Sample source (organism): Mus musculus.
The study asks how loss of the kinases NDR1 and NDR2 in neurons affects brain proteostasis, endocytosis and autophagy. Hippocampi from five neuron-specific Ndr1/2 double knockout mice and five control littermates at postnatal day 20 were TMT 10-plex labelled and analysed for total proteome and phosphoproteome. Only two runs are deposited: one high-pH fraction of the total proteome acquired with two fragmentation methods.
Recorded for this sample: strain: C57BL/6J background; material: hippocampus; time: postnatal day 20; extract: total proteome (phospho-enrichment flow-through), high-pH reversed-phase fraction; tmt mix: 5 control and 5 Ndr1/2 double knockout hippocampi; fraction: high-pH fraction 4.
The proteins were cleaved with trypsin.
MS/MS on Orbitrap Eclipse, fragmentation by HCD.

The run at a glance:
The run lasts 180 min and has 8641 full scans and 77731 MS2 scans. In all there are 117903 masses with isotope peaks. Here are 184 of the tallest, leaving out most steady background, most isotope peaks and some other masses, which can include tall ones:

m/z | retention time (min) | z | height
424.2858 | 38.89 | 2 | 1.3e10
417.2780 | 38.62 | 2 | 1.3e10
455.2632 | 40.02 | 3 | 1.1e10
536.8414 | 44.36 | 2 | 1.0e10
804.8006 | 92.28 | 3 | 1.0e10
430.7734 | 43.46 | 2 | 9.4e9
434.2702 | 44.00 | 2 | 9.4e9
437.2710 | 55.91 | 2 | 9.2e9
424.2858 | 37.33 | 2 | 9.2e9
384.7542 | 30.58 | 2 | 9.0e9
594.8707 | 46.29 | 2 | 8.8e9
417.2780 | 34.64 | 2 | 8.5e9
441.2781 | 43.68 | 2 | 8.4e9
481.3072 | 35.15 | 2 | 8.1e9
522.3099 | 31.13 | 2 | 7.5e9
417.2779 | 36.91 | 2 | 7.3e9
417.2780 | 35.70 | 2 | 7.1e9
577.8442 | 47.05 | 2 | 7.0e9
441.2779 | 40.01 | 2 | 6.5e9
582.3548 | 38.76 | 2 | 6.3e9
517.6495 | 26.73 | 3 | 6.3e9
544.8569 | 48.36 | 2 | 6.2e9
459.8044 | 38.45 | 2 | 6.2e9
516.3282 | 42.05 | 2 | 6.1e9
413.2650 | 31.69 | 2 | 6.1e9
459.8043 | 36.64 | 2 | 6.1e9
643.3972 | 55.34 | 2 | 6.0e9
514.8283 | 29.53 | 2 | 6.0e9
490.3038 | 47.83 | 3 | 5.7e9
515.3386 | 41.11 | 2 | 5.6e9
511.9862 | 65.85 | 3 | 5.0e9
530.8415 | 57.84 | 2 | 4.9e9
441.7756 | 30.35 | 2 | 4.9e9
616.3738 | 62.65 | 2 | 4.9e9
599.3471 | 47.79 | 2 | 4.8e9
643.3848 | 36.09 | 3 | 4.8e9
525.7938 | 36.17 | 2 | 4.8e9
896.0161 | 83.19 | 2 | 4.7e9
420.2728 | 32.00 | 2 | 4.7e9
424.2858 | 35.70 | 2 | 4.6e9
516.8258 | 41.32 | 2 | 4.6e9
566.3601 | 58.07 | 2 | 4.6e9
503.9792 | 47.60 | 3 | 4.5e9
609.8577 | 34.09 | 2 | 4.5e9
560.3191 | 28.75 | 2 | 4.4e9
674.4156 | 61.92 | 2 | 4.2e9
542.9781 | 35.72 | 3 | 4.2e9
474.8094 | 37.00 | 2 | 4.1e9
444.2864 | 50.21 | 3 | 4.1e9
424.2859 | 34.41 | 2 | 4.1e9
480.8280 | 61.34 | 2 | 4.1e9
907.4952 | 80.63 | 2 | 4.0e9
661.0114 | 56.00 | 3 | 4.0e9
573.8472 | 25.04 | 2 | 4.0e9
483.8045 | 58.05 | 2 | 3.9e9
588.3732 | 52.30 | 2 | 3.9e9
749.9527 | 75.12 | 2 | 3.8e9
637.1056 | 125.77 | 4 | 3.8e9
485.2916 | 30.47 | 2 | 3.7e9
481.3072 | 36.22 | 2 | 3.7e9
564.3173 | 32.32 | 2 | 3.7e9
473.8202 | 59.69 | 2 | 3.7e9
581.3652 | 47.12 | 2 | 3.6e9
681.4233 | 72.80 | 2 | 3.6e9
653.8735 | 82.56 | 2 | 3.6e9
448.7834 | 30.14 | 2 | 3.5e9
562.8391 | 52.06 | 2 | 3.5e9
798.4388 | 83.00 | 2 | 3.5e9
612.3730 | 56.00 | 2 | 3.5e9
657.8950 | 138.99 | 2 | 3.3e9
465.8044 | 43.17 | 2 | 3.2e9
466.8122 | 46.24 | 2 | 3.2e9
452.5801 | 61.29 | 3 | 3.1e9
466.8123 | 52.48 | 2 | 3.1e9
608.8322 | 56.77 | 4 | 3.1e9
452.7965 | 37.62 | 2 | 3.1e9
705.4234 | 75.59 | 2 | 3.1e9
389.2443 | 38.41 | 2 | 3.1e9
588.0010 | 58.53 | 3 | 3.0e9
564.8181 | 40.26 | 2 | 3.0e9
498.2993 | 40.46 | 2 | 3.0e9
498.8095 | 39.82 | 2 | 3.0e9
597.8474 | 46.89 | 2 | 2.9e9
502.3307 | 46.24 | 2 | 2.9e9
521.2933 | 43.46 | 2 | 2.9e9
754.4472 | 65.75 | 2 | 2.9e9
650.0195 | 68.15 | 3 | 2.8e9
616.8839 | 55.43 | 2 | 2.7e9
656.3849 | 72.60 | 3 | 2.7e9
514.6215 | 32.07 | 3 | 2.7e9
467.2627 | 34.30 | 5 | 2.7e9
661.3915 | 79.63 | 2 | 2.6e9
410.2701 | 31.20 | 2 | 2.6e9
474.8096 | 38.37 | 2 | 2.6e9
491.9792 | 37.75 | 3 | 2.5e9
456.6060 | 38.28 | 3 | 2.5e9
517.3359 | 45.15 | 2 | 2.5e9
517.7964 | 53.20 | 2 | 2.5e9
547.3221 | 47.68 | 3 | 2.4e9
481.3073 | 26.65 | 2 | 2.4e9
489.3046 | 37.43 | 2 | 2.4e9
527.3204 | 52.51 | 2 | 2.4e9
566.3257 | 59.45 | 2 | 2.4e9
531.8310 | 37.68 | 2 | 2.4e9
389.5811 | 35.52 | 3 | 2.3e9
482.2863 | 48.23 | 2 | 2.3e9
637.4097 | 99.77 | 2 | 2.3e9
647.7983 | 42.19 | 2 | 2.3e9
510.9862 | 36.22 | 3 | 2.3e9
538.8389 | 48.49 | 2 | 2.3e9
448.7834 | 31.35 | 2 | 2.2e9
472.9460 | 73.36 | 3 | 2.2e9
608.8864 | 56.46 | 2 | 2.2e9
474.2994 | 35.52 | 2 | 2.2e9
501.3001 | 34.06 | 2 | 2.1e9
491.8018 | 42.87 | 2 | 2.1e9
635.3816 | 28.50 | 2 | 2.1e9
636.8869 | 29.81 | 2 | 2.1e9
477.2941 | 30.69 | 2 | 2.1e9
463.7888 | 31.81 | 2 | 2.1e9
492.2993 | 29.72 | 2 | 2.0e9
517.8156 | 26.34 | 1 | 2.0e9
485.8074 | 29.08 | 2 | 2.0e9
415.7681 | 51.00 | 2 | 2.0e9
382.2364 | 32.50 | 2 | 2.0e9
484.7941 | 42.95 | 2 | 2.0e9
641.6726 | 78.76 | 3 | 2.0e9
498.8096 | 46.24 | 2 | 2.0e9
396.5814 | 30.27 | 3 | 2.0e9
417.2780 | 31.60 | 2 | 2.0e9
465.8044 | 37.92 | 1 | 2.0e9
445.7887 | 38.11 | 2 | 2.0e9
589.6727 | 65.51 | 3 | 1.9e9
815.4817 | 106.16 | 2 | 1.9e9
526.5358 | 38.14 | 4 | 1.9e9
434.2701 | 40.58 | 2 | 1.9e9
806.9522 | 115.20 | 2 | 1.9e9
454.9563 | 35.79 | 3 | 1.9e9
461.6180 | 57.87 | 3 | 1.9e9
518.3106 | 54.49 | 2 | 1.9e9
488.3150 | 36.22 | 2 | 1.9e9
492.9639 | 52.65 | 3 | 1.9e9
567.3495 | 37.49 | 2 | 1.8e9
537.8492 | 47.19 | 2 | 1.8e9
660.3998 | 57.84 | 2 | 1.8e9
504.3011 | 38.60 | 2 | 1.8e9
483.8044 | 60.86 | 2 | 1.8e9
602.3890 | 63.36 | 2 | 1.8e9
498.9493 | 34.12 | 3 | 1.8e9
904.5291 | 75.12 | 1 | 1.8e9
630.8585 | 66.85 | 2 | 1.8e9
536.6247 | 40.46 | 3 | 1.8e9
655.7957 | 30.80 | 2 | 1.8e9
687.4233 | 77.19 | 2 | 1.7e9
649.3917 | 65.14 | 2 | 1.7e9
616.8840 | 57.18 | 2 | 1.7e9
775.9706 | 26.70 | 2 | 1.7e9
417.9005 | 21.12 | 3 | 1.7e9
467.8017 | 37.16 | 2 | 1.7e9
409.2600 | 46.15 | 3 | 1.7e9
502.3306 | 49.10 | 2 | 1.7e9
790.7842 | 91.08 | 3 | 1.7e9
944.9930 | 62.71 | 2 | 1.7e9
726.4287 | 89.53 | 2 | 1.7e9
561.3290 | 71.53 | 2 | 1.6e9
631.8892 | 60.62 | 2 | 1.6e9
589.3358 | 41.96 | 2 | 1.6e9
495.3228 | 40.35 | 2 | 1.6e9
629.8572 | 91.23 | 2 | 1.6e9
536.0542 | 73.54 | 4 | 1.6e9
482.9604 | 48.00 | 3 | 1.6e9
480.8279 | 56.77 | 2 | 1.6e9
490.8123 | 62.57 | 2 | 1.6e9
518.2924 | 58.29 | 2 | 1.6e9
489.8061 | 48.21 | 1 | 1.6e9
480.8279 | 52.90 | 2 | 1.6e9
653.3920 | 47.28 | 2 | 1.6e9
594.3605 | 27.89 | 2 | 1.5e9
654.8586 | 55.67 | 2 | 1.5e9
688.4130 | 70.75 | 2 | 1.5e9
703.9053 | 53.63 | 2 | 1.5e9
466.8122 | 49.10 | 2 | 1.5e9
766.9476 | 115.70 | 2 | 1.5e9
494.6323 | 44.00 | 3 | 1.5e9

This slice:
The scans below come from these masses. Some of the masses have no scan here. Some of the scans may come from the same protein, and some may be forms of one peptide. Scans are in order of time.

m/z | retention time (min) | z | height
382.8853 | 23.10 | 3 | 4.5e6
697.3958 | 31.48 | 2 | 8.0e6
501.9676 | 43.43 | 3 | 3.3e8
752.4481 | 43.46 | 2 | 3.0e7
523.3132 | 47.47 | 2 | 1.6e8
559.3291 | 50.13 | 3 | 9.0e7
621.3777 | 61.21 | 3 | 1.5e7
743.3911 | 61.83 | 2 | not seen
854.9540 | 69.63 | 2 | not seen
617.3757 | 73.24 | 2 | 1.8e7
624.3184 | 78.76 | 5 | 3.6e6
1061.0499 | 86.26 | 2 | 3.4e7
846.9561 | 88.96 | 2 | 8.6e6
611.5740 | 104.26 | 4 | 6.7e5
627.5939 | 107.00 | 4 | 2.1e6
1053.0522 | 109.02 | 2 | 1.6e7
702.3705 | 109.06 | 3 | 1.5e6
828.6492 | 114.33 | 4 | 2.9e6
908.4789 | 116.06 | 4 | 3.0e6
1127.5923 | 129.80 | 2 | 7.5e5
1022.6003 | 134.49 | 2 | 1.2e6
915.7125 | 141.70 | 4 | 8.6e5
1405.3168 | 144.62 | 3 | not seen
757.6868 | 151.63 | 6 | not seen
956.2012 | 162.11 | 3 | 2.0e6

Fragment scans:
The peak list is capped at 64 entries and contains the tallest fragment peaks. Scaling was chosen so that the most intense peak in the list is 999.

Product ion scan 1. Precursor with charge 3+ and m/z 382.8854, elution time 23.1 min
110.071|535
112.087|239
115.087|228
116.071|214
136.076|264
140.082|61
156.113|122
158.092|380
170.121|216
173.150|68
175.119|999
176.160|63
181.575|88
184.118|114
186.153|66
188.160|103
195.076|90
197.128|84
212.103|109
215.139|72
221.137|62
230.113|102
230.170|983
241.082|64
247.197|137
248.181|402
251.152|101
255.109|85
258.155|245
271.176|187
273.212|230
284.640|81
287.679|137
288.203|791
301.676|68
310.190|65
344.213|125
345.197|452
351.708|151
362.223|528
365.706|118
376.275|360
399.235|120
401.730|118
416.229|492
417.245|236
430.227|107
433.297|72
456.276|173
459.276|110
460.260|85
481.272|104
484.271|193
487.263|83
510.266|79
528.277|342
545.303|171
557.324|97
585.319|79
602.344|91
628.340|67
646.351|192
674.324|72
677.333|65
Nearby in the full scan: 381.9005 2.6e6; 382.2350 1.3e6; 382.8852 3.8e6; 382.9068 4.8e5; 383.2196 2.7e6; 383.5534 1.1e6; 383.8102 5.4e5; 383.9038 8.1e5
What it could be:
1. [TMT6plex]-DRTQELR (prob. 99%)
From: Syntaxin-1B (Stx1b, P61264) (or a close relative)
Assigned peaks: Imm-R-17 (112.09) | y1-17 (158.09) | y1 (175.12) | tag ion (230.17) | b2^2 (251.15) | y2-17 (271.18) | y2 (288.20) | b3^2 (301.68) | b1 (345.20) | b4^2 (365.71) | y3-18 (399.24) | y6^2 (401.73) | y3 (417.25) | b5^2 (430.23) | b2-17 (484.27) | y4-17 (528.28) | y4 (545.30) | b3-17 (585.32) | b3 (602.34) | y5-18 (628.34) | y5 (646.35)

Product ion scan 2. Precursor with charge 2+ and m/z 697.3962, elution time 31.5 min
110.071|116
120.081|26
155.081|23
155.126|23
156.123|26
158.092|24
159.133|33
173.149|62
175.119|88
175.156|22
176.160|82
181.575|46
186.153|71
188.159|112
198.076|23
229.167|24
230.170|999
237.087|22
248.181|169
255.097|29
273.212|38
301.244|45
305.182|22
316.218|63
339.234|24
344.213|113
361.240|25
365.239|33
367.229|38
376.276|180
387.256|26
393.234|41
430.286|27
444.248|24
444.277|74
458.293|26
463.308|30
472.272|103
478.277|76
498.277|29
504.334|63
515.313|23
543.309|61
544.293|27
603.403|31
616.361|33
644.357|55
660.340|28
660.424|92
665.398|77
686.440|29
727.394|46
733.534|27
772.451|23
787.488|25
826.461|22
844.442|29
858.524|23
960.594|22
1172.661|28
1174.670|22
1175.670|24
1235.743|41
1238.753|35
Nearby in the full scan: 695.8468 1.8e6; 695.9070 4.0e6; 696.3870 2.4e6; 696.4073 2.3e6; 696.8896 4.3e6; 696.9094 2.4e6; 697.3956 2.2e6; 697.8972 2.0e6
What it could be:
1. [TMT6plex]-NQATM[Oxidation]VQK[TMT6plex] (prob. 99%)
From: Diacylglycerol kinase zeta (Dgkz, Q80UP3)
Assigned peaks: tag ion (230.17) | a1 (316.22) | b1 (344.21) | y1 (376.28) | a2 (444.28) | b2 (472.27) | y2 (504.33) | a3 (515.31) | b3 (543.31) | y3 (603.40) | a4 (616.36) | b4 (644.36) | prec-64^2 (665.40) | y4-64 (686.44) | b5-64 (727.39) | y5-64 (787.49) | b6-64 (826.46) | y6-64 (858.52)

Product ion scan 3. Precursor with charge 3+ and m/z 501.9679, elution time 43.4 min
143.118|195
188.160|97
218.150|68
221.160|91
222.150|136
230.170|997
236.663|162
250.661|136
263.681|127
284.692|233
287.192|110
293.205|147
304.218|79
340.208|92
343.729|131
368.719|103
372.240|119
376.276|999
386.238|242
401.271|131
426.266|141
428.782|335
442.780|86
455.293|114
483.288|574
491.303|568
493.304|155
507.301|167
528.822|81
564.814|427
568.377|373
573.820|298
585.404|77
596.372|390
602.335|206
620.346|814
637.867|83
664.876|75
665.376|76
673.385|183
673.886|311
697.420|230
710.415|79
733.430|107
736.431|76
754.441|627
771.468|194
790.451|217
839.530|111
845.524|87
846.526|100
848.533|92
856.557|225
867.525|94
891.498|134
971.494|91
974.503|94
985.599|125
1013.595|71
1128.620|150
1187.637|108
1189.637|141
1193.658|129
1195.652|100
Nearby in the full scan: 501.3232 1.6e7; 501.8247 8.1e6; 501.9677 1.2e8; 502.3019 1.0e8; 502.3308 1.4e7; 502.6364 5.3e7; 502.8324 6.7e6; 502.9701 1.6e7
What it could be:
1. [TMT6plex]-GRGITGIEDK[TMT6plex] (prob. 99%)
From: Transketolase (Tkt, P40142)
Assigned peaks: b2^2 (222.15) | tag ion (230.17) | b3^2 (250.66) | b1 (287.19) | y1 (376.28) | b6^2 (386.24) | b2-17 (426.27) | b7^2 (442.78) | b3-17 (483.29) | y2 (491.30) | b8^2 (507.30) | b9^2 (564.81) | b4-17 (596.37) | y3-18 (602.34) | y3 (620.35) | b5-17 (697.42) | y4 (733.43) | b6-17 (754.44) | b6 (771.47) | y5 (790.45) | b7-17 (867.53) | y6 (891.50) | a8 (985.60) | b8 (1013.60) | b9 (1128.62)

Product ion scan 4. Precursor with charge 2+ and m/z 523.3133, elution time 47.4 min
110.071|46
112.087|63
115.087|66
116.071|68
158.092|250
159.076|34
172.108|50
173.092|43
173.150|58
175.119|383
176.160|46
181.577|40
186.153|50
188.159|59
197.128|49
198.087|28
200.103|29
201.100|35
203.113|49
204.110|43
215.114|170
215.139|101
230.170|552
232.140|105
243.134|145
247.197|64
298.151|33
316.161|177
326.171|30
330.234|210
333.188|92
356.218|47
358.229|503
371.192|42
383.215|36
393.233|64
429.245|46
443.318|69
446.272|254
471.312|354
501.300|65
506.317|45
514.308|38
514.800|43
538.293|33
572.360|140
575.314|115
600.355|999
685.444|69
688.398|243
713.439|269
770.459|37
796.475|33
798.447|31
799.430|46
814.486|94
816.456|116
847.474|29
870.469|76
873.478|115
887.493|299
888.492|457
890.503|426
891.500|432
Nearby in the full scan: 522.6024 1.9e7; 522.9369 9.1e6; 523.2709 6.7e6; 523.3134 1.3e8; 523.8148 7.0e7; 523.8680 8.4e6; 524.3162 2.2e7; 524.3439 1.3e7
What it could be:
1. [TMT6plex]-QLEITGR (prob. 99%)
From: Syntaxin-1B (Stx1b, P61264) (or a close relative)
Assigned peaks: Imm-R-17 (112.09) | y1-17 (158.09) | TG internal (159.08) | y1 (175.12) | IT-18 internal (197.13) | y2-17 (215.11) | IT internal (215.14) | tag ion (230.17) | y2 (232.14) | LE internal (243.13) | y3-17 (316.16) | a1 (330.23) | y3 (333.19) | LEI internal (356.22) | b1 (358.23) | y4-17 (429.25) | a2 (443.32) | y4 (446.27) | b2 (471.31) | prec-18^2 (514.31) | prec-17^2 (514.80) | a3 (572.36) | y5 (575.31) | b3 (600.36) | a4 (685.44) | y6 (688.40) | b4 (713.44) | b5-18 (796.48) | b5 (814.49)

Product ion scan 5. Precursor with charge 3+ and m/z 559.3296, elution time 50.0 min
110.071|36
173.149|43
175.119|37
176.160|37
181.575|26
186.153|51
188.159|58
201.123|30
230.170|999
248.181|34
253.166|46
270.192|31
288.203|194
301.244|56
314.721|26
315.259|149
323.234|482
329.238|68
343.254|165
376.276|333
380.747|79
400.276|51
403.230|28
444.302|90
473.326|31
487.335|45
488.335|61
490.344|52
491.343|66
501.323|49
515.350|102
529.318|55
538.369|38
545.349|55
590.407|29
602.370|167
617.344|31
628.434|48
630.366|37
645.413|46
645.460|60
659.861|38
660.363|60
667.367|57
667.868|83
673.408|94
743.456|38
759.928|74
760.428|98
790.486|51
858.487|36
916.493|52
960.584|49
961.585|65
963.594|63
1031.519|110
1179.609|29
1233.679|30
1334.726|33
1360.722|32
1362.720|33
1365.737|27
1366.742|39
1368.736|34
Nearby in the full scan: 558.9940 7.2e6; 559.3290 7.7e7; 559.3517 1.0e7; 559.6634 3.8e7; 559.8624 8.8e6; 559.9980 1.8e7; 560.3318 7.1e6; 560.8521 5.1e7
What it could be:
1. [TMT6plex]-ITTGAQDDLRK[TMT6plex] (prob. 99%)
From: Mitochondrial inner membrane m-AAA protease component AFG3L2 (Afg3l2, Q8JZQ2) (or a close relative)
Assigned peaks: tag ion (230.17) | LR internal (270.19) | y3-17^2 (314.72) | a1 (315.26) | y3^2 (323.23) | b1 (343.25) | y1 (376.28) | y4^2 (380.75) | b2 (444.30) | y2-17 (515.35) | b3 (545.35) | b4 (602.37) | y3-17 (628.43) | a5 (645.41) | y3 (645.46) | y10^2 (667.37) | y10^2 13C (667.87) | b5 (673.41) | y4-17 (743.46) | y5-17 (858.49) | b7 (916.49) | b8 (1031.52)

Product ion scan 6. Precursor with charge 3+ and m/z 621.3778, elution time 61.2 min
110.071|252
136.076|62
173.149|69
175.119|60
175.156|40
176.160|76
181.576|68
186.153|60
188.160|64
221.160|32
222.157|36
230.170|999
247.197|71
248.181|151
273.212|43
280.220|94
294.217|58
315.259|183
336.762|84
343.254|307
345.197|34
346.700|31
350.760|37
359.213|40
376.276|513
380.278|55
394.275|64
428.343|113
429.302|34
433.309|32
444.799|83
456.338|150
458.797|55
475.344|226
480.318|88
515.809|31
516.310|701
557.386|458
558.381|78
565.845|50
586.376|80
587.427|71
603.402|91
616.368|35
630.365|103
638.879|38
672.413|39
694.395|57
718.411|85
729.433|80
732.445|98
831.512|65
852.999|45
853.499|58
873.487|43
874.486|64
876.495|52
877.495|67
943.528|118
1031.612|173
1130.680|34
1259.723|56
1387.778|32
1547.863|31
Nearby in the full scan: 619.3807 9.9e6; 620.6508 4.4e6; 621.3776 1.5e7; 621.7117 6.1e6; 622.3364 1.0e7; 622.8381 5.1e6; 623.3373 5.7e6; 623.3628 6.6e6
What it could be:
1. [TMT6plex]-K[TMT6plex]LSEDVEQVK[TMT6plex] (prob. 99%)
From: Syntaxin-1B (Stx1b, P61264)
Assigned peaks: tag ion (230.17) | b1^2 (294.22) | b2^2 (350.76) | y1 (376.28) | b3^2 (394.28) | b4^2 (458.80) | y2 (475.34) | b5^2 (516.31) | b6^2 (565.85) | y3-17 (586.38) | b1 (587.43) | y3 (603.40) | b7^2 (630.37) | b8^2 (694.40) | y4 (732.45) | y5 (831.51) | b5 (1031.61) | b6 (1130.68) | b7 (1259.72) | b8 (1387.78)

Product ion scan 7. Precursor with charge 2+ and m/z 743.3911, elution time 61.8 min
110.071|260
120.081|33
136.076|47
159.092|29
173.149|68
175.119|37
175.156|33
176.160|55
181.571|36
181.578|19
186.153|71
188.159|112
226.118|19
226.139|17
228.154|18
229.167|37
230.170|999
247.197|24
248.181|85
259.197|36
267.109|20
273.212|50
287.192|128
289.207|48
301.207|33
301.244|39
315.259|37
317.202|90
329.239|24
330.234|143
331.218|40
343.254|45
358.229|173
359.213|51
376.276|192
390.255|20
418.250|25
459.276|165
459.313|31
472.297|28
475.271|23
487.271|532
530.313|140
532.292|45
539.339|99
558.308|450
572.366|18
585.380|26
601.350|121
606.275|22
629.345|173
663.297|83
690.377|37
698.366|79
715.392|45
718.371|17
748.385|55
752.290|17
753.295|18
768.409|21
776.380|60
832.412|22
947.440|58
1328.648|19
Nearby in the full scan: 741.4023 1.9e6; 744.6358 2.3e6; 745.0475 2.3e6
What it could be:
1. [TMT6plex]-STGGWNDYK[TMT6plex] (prob. 90%)
From: Trinucleotide repeat-containing gene 6B protein (Tnrc6b, Q8BKI2)
Assigned peaks: Imm-Y (136.08) | Imm-W (159.09) | tag ion (230.17) | a1 (289.21) | b1 (317.20) | y1 (376.28) | a2 (390.26) | b2 (418.25) | b3 (475.27) | b4 (532.29) | y2 (539.34) | a5 (690.38) | b5 (718.37) | y4 (768.41) | b6 (832.41) | b7 (947.44)

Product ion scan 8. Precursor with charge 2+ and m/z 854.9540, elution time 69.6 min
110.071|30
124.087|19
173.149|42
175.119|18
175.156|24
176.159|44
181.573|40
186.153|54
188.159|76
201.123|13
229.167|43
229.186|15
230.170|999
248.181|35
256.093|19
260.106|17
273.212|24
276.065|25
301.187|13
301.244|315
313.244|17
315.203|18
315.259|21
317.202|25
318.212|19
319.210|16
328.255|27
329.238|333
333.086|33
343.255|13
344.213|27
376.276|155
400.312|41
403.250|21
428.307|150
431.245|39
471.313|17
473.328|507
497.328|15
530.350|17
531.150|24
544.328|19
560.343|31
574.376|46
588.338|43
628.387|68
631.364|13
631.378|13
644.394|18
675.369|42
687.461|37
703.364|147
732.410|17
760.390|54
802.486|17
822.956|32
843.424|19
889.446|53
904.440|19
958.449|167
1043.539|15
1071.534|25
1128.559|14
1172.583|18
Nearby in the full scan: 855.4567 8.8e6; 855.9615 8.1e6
What it could be:
1. [TMT6plex]-VVC[Carbamidomethyl]DGM[Oxidation]DLTPK[TMT6plex] (prob. 99%)
From: Diacylglycerol kinase zeta (Dgkz, Q80UP3)
Assigned peaks: tag ion (230.17) | VC[Carbamidomethyl] internal (260.11) | C[Carbamidomethyl]D internal (276.07) | a1 (301.24) | b1 (329.24) | C[Carbamidomethyl]DG internal (333.09) | y1 (376.28) | a2 (400.31) | b2 (428.31) | y2 (473.33) | a3 (560.34) | y3 (574.38) | b3 (588.34) | a4 (675.37) | y4 (687.46) | b4 (703.36) | b5 (760.39) | y5 (802.49) | prec-64^2 (822.96) | b6-64 (843.42) | b7-64 (958.45) | b8-64 (1071.53) | b9-64 (1172.58)

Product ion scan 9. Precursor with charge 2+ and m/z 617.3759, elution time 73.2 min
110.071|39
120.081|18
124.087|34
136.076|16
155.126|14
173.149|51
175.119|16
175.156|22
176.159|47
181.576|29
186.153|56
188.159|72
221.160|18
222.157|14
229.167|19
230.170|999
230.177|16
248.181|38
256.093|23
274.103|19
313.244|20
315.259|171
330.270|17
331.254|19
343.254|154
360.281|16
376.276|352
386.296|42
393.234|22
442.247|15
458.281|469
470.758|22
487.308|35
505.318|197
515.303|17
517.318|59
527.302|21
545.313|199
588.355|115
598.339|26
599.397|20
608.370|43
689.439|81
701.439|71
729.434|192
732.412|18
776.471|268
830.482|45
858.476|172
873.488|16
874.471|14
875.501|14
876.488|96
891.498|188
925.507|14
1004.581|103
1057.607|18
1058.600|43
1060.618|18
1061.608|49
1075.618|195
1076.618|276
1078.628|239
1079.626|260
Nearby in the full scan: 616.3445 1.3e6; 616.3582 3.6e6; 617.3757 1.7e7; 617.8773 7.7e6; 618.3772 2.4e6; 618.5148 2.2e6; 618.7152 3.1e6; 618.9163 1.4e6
What it could be:
1. [TMT6plex]-LDSALEK[TMT6plex] (prob. 95%)
From: Mitochondrial inner membrane m-AAA protease component AFG3L2 (Afg3l2, Q8JZQ2)
Assigned peaks: tag ion (230.17) | DSA-18 internal (256.09) | DSA internal (274.10) | a1 (315.26) | b1 (343.25) | y1 (376.28) | b2 (458.28) | y2-18 (487.31) | y2 (505.32) | a3 (517.32) | b3-18 (527.30) | b3 (545.31) | b4-18 (598.34) | prec-18^2 (608.37) | y4 (689.44) | a5 (701.44) | b5 (729.43) | y5 (776.47) | a6 (830.48) | b6 (858.48) | y6-18 (873.49) | y6-17 (874.47) | y6 (891.50)

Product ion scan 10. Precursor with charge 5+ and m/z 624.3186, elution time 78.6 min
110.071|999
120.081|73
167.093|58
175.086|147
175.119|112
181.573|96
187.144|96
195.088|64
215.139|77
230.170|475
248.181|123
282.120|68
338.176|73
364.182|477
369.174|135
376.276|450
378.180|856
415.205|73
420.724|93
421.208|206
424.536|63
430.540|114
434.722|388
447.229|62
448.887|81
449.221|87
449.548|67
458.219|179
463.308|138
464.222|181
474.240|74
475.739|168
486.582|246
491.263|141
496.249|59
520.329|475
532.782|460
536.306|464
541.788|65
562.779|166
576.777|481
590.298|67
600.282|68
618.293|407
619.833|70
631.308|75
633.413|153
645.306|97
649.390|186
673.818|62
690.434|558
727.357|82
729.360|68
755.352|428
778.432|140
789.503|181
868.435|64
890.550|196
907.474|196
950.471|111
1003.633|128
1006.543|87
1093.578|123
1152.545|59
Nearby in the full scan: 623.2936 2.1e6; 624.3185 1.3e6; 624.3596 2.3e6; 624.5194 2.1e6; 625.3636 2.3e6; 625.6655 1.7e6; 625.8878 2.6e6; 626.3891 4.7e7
What it could be:
1. [TMT6plex]-RC[Carbamidomethyl]EAFGW[Oxidation]HTIIVDGHSVEELC[Carbamidomethyl]K[TMT6plex] (prob. 90%)
From: Transketolase (Tkt, P40142)
Assigned peaks: Imm-H (110.07) | Imm-F (120.08) | tag ion (230.17) | GHS internal (282.12) | b3^2 (338.18) | y1 (376.28) | b8^3 (430.54) | b5^2 (447.23) | b9^3 (464.22) | b6^2 (475.74) | y2 (536.31) | b7^2 (576.78) | b8^2 (645.31) | y3 (649.39) | b4-17 (729.36) | y4 (778.43) | y5 (907.47) | b6 (950.47) | y6 (1006.54) | y7 (1093.58) | b7 (1152.55)

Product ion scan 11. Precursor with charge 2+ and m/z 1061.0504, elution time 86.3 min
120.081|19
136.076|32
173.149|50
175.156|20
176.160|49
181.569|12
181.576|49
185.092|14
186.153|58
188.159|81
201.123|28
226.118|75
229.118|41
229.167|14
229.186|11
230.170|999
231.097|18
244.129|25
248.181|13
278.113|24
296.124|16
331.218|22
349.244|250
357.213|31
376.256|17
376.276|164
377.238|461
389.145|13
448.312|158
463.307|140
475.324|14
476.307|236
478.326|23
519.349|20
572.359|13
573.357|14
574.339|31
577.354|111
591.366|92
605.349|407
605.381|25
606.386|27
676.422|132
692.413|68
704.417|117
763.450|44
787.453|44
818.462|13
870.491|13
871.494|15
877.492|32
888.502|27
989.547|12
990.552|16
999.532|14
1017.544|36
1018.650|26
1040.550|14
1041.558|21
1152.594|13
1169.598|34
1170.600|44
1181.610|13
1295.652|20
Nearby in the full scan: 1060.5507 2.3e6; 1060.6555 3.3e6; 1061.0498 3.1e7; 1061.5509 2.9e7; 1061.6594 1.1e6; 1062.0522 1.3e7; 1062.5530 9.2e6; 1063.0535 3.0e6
What it could be:
1. [TMT6plex]-FVEVM[Oxidation]TEYNATQSK[TMT6plex] (prob. 99%)
From: Syntaxin-1B (Stx1b, P61264)
Assigned peaks: Imm-F (120.08) | Imm-Y (136.08) | VE-28 internal (201.12) | VE internal (229.12) | tag ion (230.17) | TE internal (231.10) | YN internal (278.11) | a1 (349.24) | y1 (376.28) | b1 (377.24) | a2 (448.31) | y2 (463.31) | b2 (476.31) | y3-18 (573.36) | y3-17 (574.34) | a3 (577.35) | y3 (591.37) | b3 (605.35) | a4 (676.42) | y4 (692.41) | b4 (704.42) | y5 (763.45) | b5-64 (787.45) | y6 (877.49) | b6-64 (888.50) | b7-64 (1017.54) | y7 (1040.55) | y8 (1169.60) | y8 13C (1170.60)

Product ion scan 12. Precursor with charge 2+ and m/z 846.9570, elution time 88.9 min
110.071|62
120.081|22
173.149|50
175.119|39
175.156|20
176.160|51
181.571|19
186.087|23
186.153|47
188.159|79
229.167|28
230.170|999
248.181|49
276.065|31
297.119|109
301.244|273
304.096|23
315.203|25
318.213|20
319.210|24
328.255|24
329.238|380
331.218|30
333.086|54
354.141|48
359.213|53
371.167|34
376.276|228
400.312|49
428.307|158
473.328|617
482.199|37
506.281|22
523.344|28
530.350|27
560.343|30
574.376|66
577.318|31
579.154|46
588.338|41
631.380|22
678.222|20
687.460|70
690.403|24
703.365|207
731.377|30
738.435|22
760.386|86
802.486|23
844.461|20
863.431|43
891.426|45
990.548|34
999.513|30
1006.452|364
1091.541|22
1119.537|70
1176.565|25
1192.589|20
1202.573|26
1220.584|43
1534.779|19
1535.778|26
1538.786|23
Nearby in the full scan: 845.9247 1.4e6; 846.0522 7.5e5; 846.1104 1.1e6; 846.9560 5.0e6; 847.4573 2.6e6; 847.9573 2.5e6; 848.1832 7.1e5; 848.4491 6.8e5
Against scan 8, this peptide measures about 15.99 Da lighter. Recurring here: scan 8's b3, b4, b5, y1, y2, y3, y4 and y5.
What it could be:
1. [TMT6plex]-VVC[Carbamidomethyl]DGMDLTPK[TMT6plex] (prob. 99%)
From: Diacylglycerol kinase zeta (Dgkz, Q80UP3)
Assigned peaks: tag ion (230.17) | C[Carbamidomethyl]D internal (276.07) | a1 (301.24) | DGM internal (304.10) | b1 (329.24) | C[Carbamidomethyl]DG internal (333.09) | y1 (376.28) | a2 (400.31) | b2 (428.31) | y2 (473.33) | a3 (560.34) | y3 (574.38) | b3 (588.34) | y4 (687.46) | b4 (703.37) | b5 (760.39) | y5 (802.49) | a6 (863.43) | b6 (891.43) | y7 (990.55) | b7 (1006.45) | a8 (1091.54) | b8 (1119.54) | a9 (1192.59) | b9-18 (1202.57) | b9 (1220.58)

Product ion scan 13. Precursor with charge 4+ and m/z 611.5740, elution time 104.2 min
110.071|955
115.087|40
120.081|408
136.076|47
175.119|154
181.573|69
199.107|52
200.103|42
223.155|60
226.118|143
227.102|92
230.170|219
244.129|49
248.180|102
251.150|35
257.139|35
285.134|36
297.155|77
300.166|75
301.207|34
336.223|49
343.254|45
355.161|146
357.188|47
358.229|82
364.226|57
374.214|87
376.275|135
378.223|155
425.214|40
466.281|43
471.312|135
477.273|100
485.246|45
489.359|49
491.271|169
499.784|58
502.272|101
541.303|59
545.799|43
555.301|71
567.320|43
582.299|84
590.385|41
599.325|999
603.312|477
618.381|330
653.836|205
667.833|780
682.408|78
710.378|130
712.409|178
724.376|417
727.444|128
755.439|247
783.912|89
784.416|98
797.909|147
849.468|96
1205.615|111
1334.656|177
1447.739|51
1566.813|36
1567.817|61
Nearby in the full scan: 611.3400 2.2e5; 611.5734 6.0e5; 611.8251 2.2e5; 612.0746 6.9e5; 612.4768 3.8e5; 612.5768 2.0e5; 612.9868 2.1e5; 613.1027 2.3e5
What it could be:
1. [TMT6plex]-ALREPYMDEIFHLPQAQR (prob. 99%)
From: Dol-P-Glc:Glc(2)Man(9)GlcNAc(2)-PP-Dol alpha-1,2-glucosyltransferase (Alg10b, Q3UGP8)
Assigned peaks: Imm-H (110.07) | Imm-F (120.08) | Imm-Y (136.08) | y1 (175.12) | EP-28 internal (199.11) | QA internal (200.10) | HL-28 internal (223.16) | PQ internal (226.12) | EP internal (227.10) | tag ion (230.17) | HL internal (251.15) | FH-28 internal (257.14) | FH internal (285.13) | PQA internal (297.16) | y5^2 (300.17) | b1 (301.21) | y3-17 (357.19) | y3 (374.21) | PQAQ internal (425.21) | y4-17 (485.25) | y4 (502.27) | b7^2 (545.80) | y5 (599.33) | b8^2 (603.31) | b9^2 (667.83) | b4-17 (682.41) | y6 (712.41) | b10^2 (724.38) | b11^2 (797.91) | y7 (849.47) | b8 (1205.62) | b9 (1334.66) | b10 (1447.74)

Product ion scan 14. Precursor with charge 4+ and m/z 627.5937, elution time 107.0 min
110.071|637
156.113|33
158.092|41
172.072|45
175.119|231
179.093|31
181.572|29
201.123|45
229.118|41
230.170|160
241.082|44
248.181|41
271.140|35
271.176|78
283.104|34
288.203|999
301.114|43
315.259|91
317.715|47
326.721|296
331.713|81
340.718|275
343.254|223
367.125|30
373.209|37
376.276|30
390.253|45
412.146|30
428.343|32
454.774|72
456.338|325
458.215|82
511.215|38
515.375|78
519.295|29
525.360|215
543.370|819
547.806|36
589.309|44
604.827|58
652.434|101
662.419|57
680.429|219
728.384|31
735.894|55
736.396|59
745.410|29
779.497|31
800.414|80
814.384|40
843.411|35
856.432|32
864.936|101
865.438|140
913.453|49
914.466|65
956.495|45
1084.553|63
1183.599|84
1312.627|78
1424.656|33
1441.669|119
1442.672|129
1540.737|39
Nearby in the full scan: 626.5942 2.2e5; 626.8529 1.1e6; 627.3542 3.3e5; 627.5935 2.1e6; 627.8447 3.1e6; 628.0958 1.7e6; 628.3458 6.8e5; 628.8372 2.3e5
What it could be:
1. [TMT6plex]-ILSHVEEGNVVQLDRWDLR (prob. 99%)
From: Diacylglycerol kinase zeta (Dgkz, Q80UP3)
Assigned peaks: Imm-H (110.07) | y1-17 (158.09) | GN internal (172.07) | y1 (175.12) | LS internal (201.12) | VE internal (229.12) | tag ion (230.17) | GNV internal (271.14) | y2-17 (271.18) | EGN-18 internal (283.10) | y2 (288.20) | EGN internal (301.11) | a1 (315.26) | b4-18^2 (331.71) | b4^2 (340.72) | b1 (343.25) | y5^2 (373.21) | b5^2 (390.25) | a2 (428.34) | b6^2 (454.77) | b2 (456.34) | DRW internal (458.22) | a3 (515.38) | b7^2 (519.30) | b3-18 (525.36) | b3 (543.37) | b8^2 (547.81) | y4 (589.31) | b9^2 (604.83) | a4 (652.43) | b4-18 (662.42) | b4 (680.43) | y5-17 (728.38) | y12^2 (735.89) | y12^2 13C (736.40) | y5 (745.41) | b5 (779.50) | y13^2 (800.41) | y6-17 (843.41) | y14-17^2 (856.43) | y14^2 (864.94) | y14^2 13C (865.44) | y15^2 (914.47) | y7-17 (956.50) | y8-17 (1084.55)

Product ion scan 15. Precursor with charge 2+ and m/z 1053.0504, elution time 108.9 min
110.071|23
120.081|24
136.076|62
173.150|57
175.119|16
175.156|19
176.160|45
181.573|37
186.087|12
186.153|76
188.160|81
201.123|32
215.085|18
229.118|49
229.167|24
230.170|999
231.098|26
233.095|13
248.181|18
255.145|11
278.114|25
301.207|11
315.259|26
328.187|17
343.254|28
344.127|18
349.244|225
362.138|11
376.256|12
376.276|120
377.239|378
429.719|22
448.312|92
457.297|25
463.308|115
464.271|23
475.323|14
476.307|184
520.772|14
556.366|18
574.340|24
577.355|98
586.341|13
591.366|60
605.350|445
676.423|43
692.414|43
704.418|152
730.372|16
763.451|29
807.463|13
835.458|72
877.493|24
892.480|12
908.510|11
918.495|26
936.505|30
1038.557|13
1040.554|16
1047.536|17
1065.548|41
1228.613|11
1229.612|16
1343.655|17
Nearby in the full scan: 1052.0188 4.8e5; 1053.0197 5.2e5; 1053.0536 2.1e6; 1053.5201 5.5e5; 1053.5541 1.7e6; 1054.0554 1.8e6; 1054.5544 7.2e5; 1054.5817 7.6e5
Against scan 11, this peptide measures about 16.00 Da lighter. Shared peaks include that scan's b4, y1, y2, y3, y4, y5, y6 and y7.
What it could be:
1. [TMT6plex]-FVEVMTEYNATQSK[TMT6plex] (prob. 99%)
From: Syntaxin-1B (Stx1b, P61264)
Assigned peaks: Imm-F (120.08) | Imm-Y (136.08) | NA internal (186.09) | VE-28 internal (201.12) | MT-18 internal (215.09) | VE internal (229.12) | tag ion (230.17) | TE internal (231.10) | MT internal (233.10) | YN internal (278.11) | VEV internal (328.19) | MTE-18 internal (344.13) | a1 (349.24) | MTE internal (362.14) | y1 (376.28) | b1 (377.24) | a2 (448.31) | y2 (463.31) | b2 (476.31) | y3-17 (574.34) | a3 (577.36) | y3 (591.37) | b3 (605.35) | a4 (676.42) | y4 (692.41) | b4 (704.42) | y5 (763.45) | a5 (807.46) | b5 (835.46) | y6 (877.49) | a6 (908.51) | b6-18 (918.50) | b6 (936.51) | y7 (1040.55) | b7-18 (1047.54) | b7 (1065.55) | b8 (1228.61) | b8 13C (1229.61)

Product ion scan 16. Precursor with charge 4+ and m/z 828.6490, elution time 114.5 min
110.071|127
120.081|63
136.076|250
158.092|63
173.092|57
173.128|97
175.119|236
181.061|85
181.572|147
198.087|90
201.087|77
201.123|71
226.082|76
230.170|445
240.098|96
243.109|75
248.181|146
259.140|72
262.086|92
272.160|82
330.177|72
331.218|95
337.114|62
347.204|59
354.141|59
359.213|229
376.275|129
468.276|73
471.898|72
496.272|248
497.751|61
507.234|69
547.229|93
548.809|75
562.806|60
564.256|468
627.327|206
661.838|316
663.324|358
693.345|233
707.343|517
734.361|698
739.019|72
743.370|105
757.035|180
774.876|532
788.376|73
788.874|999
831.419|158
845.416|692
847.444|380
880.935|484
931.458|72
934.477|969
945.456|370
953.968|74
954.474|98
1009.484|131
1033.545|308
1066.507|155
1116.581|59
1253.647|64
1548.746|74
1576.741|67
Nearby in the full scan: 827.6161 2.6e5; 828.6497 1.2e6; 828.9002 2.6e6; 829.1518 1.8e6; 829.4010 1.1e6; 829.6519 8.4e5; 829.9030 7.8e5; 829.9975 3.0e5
What it could be:
1. [TMT6plex]-EHPDRFIEC[Carbamidomethyl]YIAEQNM[Oxidation]VSIAVGC[Carbamidomethyl]ATR (prob. 99%)
From: Transketolase (Tkt, P40142)
Assigned peaks: Imm-H (110.07) | Imm-F (120.08) | Imm-Y (136.08) | y1-17 (158.09) | AT internal (173.09) | SI-28 internal (173.13) | y1 (175.12) | AE internal (201.09) | SI internal (201.12) | tag ion (230.17) | QN internal (243.11) | y2-17 (259.14) | NM[Oxidation] internal (262.09) | SIA internal (272.16) | y3-17 (330.18) | a1 (331.22) | y3 (347.20) | b1 (359.21) | a2 (468.28) | b9^3 (471.90) | b2 (496.27) | b6-17^2 (497.75) | y4 (507.23) | y5-17 (547.23) | b7^2 (562.81) | y5 (564.26) | b8^2 (627.33) | y6 (663.32) | b9^2 (707.34) | y7 (734.36) | b10^2 (788.87) | b11^2 (845.42) | y8 (847.44) | b12^2 (880.94) | y9 (934.48) | b13^2 (945.46) | b14^2 (1009.48) | y10 (1033.55) | b15^2 (1066.51) | y11-64 (1116.58) | b8 (1253.65) | a10 (1548.75) | b10 (1576.74)

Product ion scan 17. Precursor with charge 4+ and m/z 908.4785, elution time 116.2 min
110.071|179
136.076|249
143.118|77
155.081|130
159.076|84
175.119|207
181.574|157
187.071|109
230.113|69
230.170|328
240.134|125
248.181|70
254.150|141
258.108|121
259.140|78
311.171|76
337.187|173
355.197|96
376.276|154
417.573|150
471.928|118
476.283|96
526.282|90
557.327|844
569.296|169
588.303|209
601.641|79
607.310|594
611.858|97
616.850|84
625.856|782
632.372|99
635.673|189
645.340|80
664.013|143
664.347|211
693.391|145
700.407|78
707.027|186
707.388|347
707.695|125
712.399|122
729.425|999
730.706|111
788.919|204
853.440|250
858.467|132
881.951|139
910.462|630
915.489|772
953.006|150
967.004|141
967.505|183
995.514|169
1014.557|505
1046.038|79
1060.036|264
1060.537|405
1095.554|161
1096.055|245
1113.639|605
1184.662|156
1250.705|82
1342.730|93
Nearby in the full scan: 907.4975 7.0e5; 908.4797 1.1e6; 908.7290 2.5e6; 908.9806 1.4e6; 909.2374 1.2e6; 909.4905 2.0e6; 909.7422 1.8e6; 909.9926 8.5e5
What it could be:
1. [TMT6plex]-GRILTVEDHYYEGGIGEAVSAAVVGEPGVTVTR (prob. 98%)
From: Transketolase (Tkt, P40142)
Assigned peaks: Imm-H (110.07) | Imm-Y (136.08) | PG internal (155.08) | SA internal (159.08) | y1 (175.12) | EG internal (187.07) | SAA internal (230.11) | tag ion (230.17) | PGV internal (254.15) | GEA internal (258.11) | y2-17 (259.14) | PGVT internal (355.20) | b9^3 (417.57) | b10^3 (471.93) | y4 (476.28) | b11^3 (526.28) | b8^2 (557.33) | b12^3 (569.30) | b13^3 (588.30) | b14^3 (607.31) | b9-18^2 (616.85) | b9^2 (625.86) | y6 (632.37) | b16^3 (664.01) | b16^3 13C (664.35) | b17^3 (707.03) | b10^2 (707.39) | y7-17 (712.40) | y7 (729.43) | b18^3 (730.71) | b11^2 (788.92) | b12^2 (853.44) | y8 (858.47) | b13^2 (881.95) | b14^2 (910.46) | y9 (915.49) | b15^2 (967.00) | b15^2 13C (967.51) | b16^2 (995.51) | y10 (1014.56) | b17^2 (1060.04) | b17^2 13C (1060.54) | b18^2 (1095.55) | b18^2 13C (1096.06) | b8 (1113.64) | y12 (1184.66) | b9 (1250.71) | y14 (1342.73)

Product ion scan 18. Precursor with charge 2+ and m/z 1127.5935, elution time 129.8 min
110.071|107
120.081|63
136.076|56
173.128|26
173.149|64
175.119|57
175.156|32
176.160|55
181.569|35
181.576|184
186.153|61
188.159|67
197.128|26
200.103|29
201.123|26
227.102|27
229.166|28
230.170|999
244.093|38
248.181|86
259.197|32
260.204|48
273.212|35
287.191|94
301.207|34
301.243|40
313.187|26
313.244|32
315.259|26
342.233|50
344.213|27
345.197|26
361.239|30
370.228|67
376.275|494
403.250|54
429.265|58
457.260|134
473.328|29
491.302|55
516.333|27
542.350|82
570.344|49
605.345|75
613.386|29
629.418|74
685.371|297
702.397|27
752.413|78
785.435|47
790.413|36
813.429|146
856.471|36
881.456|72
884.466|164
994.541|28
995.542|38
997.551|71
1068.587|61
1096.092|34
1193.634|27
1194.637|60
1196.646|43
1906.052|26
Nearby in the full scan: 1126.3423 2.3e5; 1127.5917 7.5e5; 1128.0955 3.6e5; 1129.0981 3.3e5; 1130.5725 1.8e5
What it could be:
1. [TMT6plex]-GM[Oxidation]SIDQALAQLEFNDK[TMT6plex] (prob. 99%)
From: Large ribosomal subunit protein uL22m (Mrpl22, Q8BU88)
Assigned peaks: Imm-F (120.08) | tag ion (230.17) | a1 (259.20) | b1 (287.19) | QAL internal (313.19) | b2-64 (370.23) | y1 (376.28) | b3-64 (457.26) | y2 (491.30) | b4-64 (570.34) | y3 (605.35) | b5-64 (685.37) | y4 (752.41) | b6-64 (813.43) | y5 (881.46) | b7-64 (884.47) | y6 (994.54) | b8-64 (997.55) | b9-64 (1068.59) | y8 (1193.63) | b10-64 (1196.65)

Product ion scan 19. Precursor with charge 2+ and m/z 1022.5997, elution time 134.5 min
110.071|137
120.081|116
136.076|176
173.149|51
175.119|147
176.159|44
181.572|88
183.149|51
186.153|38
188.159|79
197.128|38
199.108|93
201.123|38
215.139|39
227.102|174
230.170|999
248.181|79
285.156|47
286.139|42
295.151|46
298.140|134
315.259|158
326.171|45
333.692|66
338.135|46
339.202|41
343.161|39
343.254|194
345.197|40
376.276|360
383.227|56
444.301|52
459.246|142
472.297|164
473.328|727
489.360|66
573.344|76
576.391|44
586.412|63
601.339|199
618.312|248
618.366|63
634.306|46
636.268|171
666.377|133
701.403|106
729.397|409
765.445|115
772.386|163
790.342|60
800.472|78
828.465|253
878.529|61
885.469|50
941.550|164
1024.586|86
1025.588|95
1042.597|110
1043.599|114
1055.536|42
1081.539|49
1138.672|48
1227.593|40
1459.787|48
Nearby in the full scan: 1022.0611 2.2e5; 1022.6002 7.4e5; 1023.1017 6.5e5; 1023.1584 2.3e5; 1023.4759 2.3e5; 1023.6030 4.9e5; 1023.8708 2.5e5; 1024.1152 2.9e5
What it could be:
1. [TMT6plex]-LEEQVLTISSEIPK[TMT6plex] (prob. 99%)
From: RAD50-interacting protein 1 (Rint1, Q8BZ36)
Assigned peaks: tag ion (230.17) | a1 (315.26) | b1 (343.25) | y1 (376.28) | a2 (444.30) | b2 (472.30) | y2 (473.33) | a3 (573.34) | y3 (586.41) | b3 (601.34) | a4 (701.40) | b4 (729.40) | a5 (800.47) | b5 (828.47) | b6 (941.55) | b7-18 (1024.59) | b7-18 13C (1025.59) | b7 (1042.60) | b7 13C (1043.60)

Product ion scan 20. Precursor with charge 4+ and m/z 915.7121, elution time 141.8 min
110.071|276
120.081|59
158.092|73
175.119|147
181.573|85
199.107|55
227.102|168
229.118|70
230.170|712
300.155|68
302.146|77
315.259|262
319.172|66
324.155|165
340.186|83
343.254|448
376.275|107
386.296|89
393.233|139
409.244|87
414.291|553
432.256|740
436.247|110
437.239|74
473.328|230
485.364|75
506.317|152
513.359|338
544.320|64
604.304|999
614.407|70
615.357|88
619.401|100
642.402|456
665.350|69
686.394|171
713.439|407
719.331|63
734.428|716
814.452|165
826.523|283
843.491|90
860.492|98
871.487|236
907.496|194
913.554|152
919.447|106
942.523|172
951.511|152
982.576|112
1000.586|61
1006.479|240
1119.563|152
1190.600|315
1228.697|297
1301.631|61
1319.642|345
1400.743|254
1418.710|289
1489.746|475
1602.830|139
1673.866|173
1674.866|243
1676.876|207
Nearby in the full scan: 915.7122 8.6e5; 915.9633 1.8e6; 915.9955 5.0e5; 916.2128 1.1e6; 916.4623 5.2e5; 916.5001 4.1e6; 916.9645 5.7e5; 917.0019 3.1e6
What it could be:
1. [TMT6plex]-YLLDHAPPEILDAVEENGETC[Carbamidomethyl]LHQAAALGQR (prob. 90%)
From: Diacylglycerol kinase zeta (Dgkz, Q80UP3)
Assigned peaks: Imm-H (110.07) | y1-17 (158.09) | y1 (175.12) | tag ion (230.17) | LDA internal (300.16) | PPE internal (324.16) | PEI internal (340.19) | b1 (393.23) | b5^2 (436.25) | PPEI internal (437.24) | b2 (506.32) | y5 (544.32) | y11-17^2 (604.30) | y6 (615.36) | b3 (619.40) | PPEILD internal (665.35) | y7 (686.39) | b4 (734.43) | y8 (814.45) | a5 (843.49) | b5 (871.49) | b6 (942.52) | y9 (951.51)
Likely co-fragmented peptide: [TMT6plex]-LAVEALSSLDGDLSGR, 2+, precursor 916.50. Ions: y3 (319.17) | b2 (414.29) | y4 (432.26) | b3 (513.36) | b4 (642.40) | b5 (713.44) | y7 (719.33) | b6 (826.52) | b7 (913.55) | y9 (919.45) | b8 (1000.59) | y10 (1006.48) | y11 (1119.56) | y12 (1190.60) | b10 (1228.70) | y13 (1319.64) | b12 (1400.74) | y14 (1418.71) | y15 (1489.75)

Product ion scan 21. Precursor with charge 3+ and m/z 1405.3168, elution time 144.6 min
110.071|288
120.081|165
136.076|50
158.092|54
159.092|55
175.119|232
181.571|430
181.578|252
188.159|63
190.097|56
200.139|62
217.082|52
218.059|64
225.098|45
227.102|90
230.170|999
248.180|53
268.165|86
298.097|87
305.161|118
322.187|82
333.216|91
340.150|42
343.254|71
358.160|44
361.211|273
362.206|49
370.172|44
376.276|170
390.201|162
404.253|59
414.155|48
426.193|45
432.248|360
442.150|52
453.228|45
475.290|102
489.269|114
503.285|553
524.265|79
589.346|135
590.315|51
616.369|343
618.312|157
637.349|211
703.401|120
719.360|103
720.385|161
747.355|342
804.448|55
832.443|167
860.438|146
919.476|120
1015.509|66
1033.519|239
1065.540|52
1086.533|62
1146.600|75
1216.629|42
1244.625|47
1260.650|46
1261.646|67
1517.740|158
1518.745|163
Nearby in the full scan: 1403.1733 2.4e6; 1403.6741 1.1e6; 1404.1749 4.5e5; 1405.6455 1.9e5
What it could be:
1. [TMT6plex]-MAAISESNINLC[Carbamidomethyl]GSHC[Carbamidomethyl]GVSIGEDGPSQM[Oxidation]ALEDLAMFR picked at isotope +1 (prob. 85%)
From: Transketolase (Tkt, P40142)
Assigned peaks: Imm-H (110.07) | Imm-F (120.08) | y1-17 (158.09) | y1 (175.12) | SE internal (217.08) | C[Carbamidomethyl]G internal (218.06) | SH internal (225.10) | tag ion (230.17) | HC[Carbamidomethyl] internal (298.10) | y2-17 (305.16) | y2 (322.19) | a1 (333.22) | LED-18 internal (340.15) | LED internal (358.16) | b1 (361.21) | GPSQ internal (370.17) | a2 (404.25) | b2 (432.25) | C[Carbamidomethyl]GSH internal (442.15) | y3 (453.23) | a3 (475.29) | b3 (503.29) | y4 (524.27) | b4 (616.37) | y5 (637.35) | b5 (703.40) | a6 (804.45) | b6 (832.44) | b7 (919.48) | b8-18 (1015.51) | b8 (1033.52) | y9 (1065.54) | b9 (1146.60) | b10 (1260.65) | b10 13C (1261.65) | y14-64 (1517.74) | y14-64 13C (1518.75)

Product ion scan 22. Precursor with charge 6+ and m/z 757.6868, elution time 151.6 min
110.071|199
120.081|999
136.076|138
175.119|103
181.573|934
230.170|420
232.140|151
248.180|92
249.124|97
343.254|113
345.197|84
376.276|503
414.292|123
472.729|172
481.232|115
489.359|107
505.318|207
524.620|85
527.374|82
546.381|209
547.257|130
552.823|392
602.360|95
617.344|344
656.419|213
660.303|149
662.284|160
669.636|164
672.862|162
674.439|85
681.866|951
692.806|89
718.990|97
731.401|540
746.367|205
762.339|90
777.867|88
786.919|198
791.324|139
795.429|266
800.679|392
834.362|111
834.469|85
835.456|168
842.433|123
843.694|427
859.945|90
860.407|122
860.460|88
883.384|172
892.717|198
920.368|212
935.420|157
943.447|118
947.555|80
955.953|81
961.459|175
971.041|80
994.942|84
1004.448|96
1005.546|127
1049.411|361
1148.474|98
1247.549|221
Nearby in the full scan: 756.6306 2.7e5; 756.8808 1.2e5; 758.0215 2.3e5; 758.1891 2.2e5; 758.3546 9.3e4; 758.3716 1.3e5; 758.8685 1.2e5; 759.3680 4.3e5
What it could be:
1. [TMT6plex]-DSDDEEEVVHVDRDHFMDEFFEQVEEIRGC[Carbamidomethyl]IEK[TMT6plex] (prob. 99%)
From: Syntaxin-1B (Stx1b, P61264)
Assigned peaks: Imm-H (110.07) | Imm-F (120.08) | tag ion (230.17) | b1 (345.20) | y1 (376.28) | y2 (505.32) | b3 (547.26) | y7^2 (552.82) | y8^2 (617.34) | b4 (662.28) | b15^3 (669.64) | y9-18^2 (672.86) | y9^2 (681.87) | b10^2 (692.81) | y10^2 (731.40) | b17^3 (762.34) | y11-17^2 (786.92) | b5 (791.32) | y11^2 (795.43) | b18^3 (800.68) | y5 (835.46) | b19^3 (843.69) | y12^2 (859.95) | b20^3 (892.72) | b6 (920.37) | b14^2 (935.42) | b15-18^2 (994.94) | b7 (1049.41) | b8 (1148.47) | b9 (1247.55)

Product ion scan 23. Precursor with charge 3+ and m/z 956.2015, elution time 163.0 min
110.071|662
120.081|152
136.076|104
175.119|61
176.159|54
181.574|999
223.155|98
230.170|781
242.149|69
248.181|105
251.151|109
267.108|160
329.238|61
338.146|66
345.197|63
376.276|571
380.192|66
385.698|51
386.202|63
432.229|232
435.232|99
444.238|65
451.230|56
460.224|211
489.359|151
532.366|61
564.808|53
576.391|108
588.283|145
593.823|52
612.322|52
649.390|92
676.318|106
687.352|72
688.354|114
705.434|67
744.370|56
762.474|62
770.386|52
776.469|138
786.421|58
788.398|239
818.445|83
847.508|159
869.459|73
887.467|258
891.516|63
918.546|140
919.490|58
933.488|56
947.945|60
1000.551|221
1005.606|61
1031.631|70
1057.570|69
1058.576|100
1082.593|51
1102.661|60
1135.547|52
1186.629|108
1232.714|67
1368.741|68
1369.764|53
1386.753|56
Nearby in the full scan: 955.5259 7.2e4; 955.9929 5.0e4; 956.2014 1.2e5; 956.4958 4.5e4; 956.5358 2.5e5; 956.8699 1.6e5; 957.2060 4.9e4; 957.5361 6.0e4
What it could be:
1. [TMT6plex]-DDQVTVIGAGVTLHEALAAAESLK[TMT6plex] (prob. 99%)
From: Transketolase (Tkt, P40142)
Assigned peaks: Imm-H (110.07) | LH-28 internal (223.16) | tag ion (230.17) | IGA internal (242.15) | LH internal (251.15) | HE internal (267.11) | HEA internal (338.15) | b1 (345.20) | y1 (376.28) | LHE internal (380.19) | a2 (432.23) | LHEA internal (451.23) | b2 (460.22) | y2 (489.36) | y3 (576.39) | b3 (588.28) | b4 (687.35) | y4 (705.43) | b5-18 (770.39) | y5 (776.47) | b5 (788.40) | b14^2 (818.45) | y6 (847.51) | b6-18 (869.46) | b6 (887.47) | y7 (918.55) | b7 (1000.55) | y8 (1031.63) | b8 (1057.57) | y9 (1102.66)

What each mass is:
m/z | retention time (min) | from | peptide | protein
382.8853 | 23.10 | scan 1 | [TMT6plex]-DRTQELR | Stx1b (or a close relative)
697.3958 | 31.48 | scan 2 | [TMT6plex]-NQATM[Oxidation]VQK[TMT6plex] | Dgkz
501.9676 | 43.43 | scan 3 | [TMT6plex]-GRGITGIEDK[TMT6plex] | Tkt
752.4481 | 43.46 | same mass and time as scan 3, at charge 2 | [TMT6plex]-GRGITGIEDK[TMT6plex] | Tkt
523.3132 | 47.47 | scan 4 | [TMT6plex]-QLEITGR | Stx1b (or a close relative)
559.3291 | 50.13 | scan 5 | [TMT6plex]-ITTGAQDDLRK[TMT6plex] | Afg3l2 (or a close relative)
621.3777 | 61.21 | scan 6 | [TMT6plex]-K[TMT6plex]LSEDVEQVK[TMT6plex] | Stx1b
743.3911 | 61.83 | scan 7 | [TMT6plex]-STGGWNDYK[TMT6plex] | Tnrc6b
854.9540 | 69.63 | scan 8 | [TMT6plex]-VVC[Carbamidomethyl]DGM[Oxidation]DLTPK[TMT6plex] | Dgkz
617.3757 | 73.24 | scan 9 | [TMT6plex]-LDSALEK[TMT6plex] | Afg3l2
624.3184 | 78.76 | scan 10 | [TMT6plex]-RC[Carbamidomethyl]EAFGW[Oxidation]HTIIVDGHSVEELC[Carbamidomethyl]K[TMT6plex] | Tkt
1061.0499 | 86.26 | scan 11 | [TMT6plex]-FVEVM[Oxidation]TEYNATQSK[TMT6plex] | Stx1b
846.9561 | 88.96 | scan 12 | [TMT6plex]-VVC[Carbamidomethyl]DGMDLTPK[TMT6plex] | Dgkz
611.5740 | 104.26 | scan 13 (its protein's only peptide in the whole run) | [TMT6plex]-ALREPYMDEIFHLPQAQR | Alg10b (rests on one peptide)
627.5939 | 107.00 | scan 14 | [TMT6plex]-ILSHVEEGNVVQLDRWDLR | Dgkz
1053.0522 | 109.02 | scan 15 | [TMT6plex]-FVEVMTEYNATQSK[TMT6plex] | Stx1b
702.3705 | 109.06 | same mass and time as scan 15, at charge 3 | [TMT6plex]-FVEVMTEYNATQSK[TMT6plex] | Stx1b
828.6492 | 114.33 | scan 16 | [TMT6plex]-EHPDRFIEC[Carbamidomethyl]YIAEQNM[Oxidation]VSIAVGC[Carbamidomethyl]ATR | Tkt
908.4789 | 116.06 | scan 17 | [TMT6plex]-GRILTVEDHYYEGGIGEAVSAAVVGEPGVTVTR | Tkt
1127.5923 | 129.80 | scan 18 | [TMT6plex]-GM[Oxidation]SIDQALAQLEFNDK[TMT6plex] | Mrpl22
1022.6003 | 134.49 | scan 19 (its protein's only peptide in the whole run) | [TMT6plex]-LEEQVLTISSEIPK[TMT6plex] | Rint1 (rests on one peptide)
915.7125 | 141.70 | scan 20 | [TMT6plex]-YLLDHAPPEILDAVEENGETC[Carbamidomethyl]LHQAAALGQR | Dgkz
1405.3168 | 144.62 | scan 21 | [TMT6plex]-MAAISESNINLC[Carbamidomethyl]GSHC[Carbamidomethyl]GVSIGEDGPSQM[Oxidation]ALEDLAMFR picked at isotope +1 | Tkt
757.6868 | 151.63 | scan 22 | [TMT6plex]-DSDDEEEVVHVDRDHFMDEFFEQVEEIRGC[Carbamidomethyl]IEK[TMT6plex] | Stx1b
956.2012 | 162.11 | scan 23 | [TMT6plex]-DDQVTVIGAGVTLHEALAAAESLK[TMT6plex] | Tkt

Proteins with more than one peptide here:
- Scans 1, 4, 6, 11, 15 and 22: 5 peptides of Syntaxin-1B (Stx1b, P61264). These scans cover residues 3-9, 13-54, 126-139 and 151-157 of its 288 residues. 2 of the peptides could also come from a close relative.
- Scans 2, 8, 12, 14 and 20: 4 peptides of Diacylglycerol kinase zeta (Dgkz, Q80UP3). These scans cover residues 405-423, 507-517, 618-625 and 842-872 of its 929 residues.
- Scans 3, 10, 16, 17, 21 and 23: 6 peptides of Transketolase (Tkt, P40142). These scans cover residues 205-226, 245-254, 354-379, 402-438, 500-523 and 554-586 of its 623 residues.
- Scans 5 and 9: 2 peptides of Mitochondrial inner membrane m-AAA protease component AFG3L2 (Afg3l2, Q8JZQ2). These scans cover residues 495-501 and 641-651 of its 802 residues. 1 of the peptides could also come from a close relative.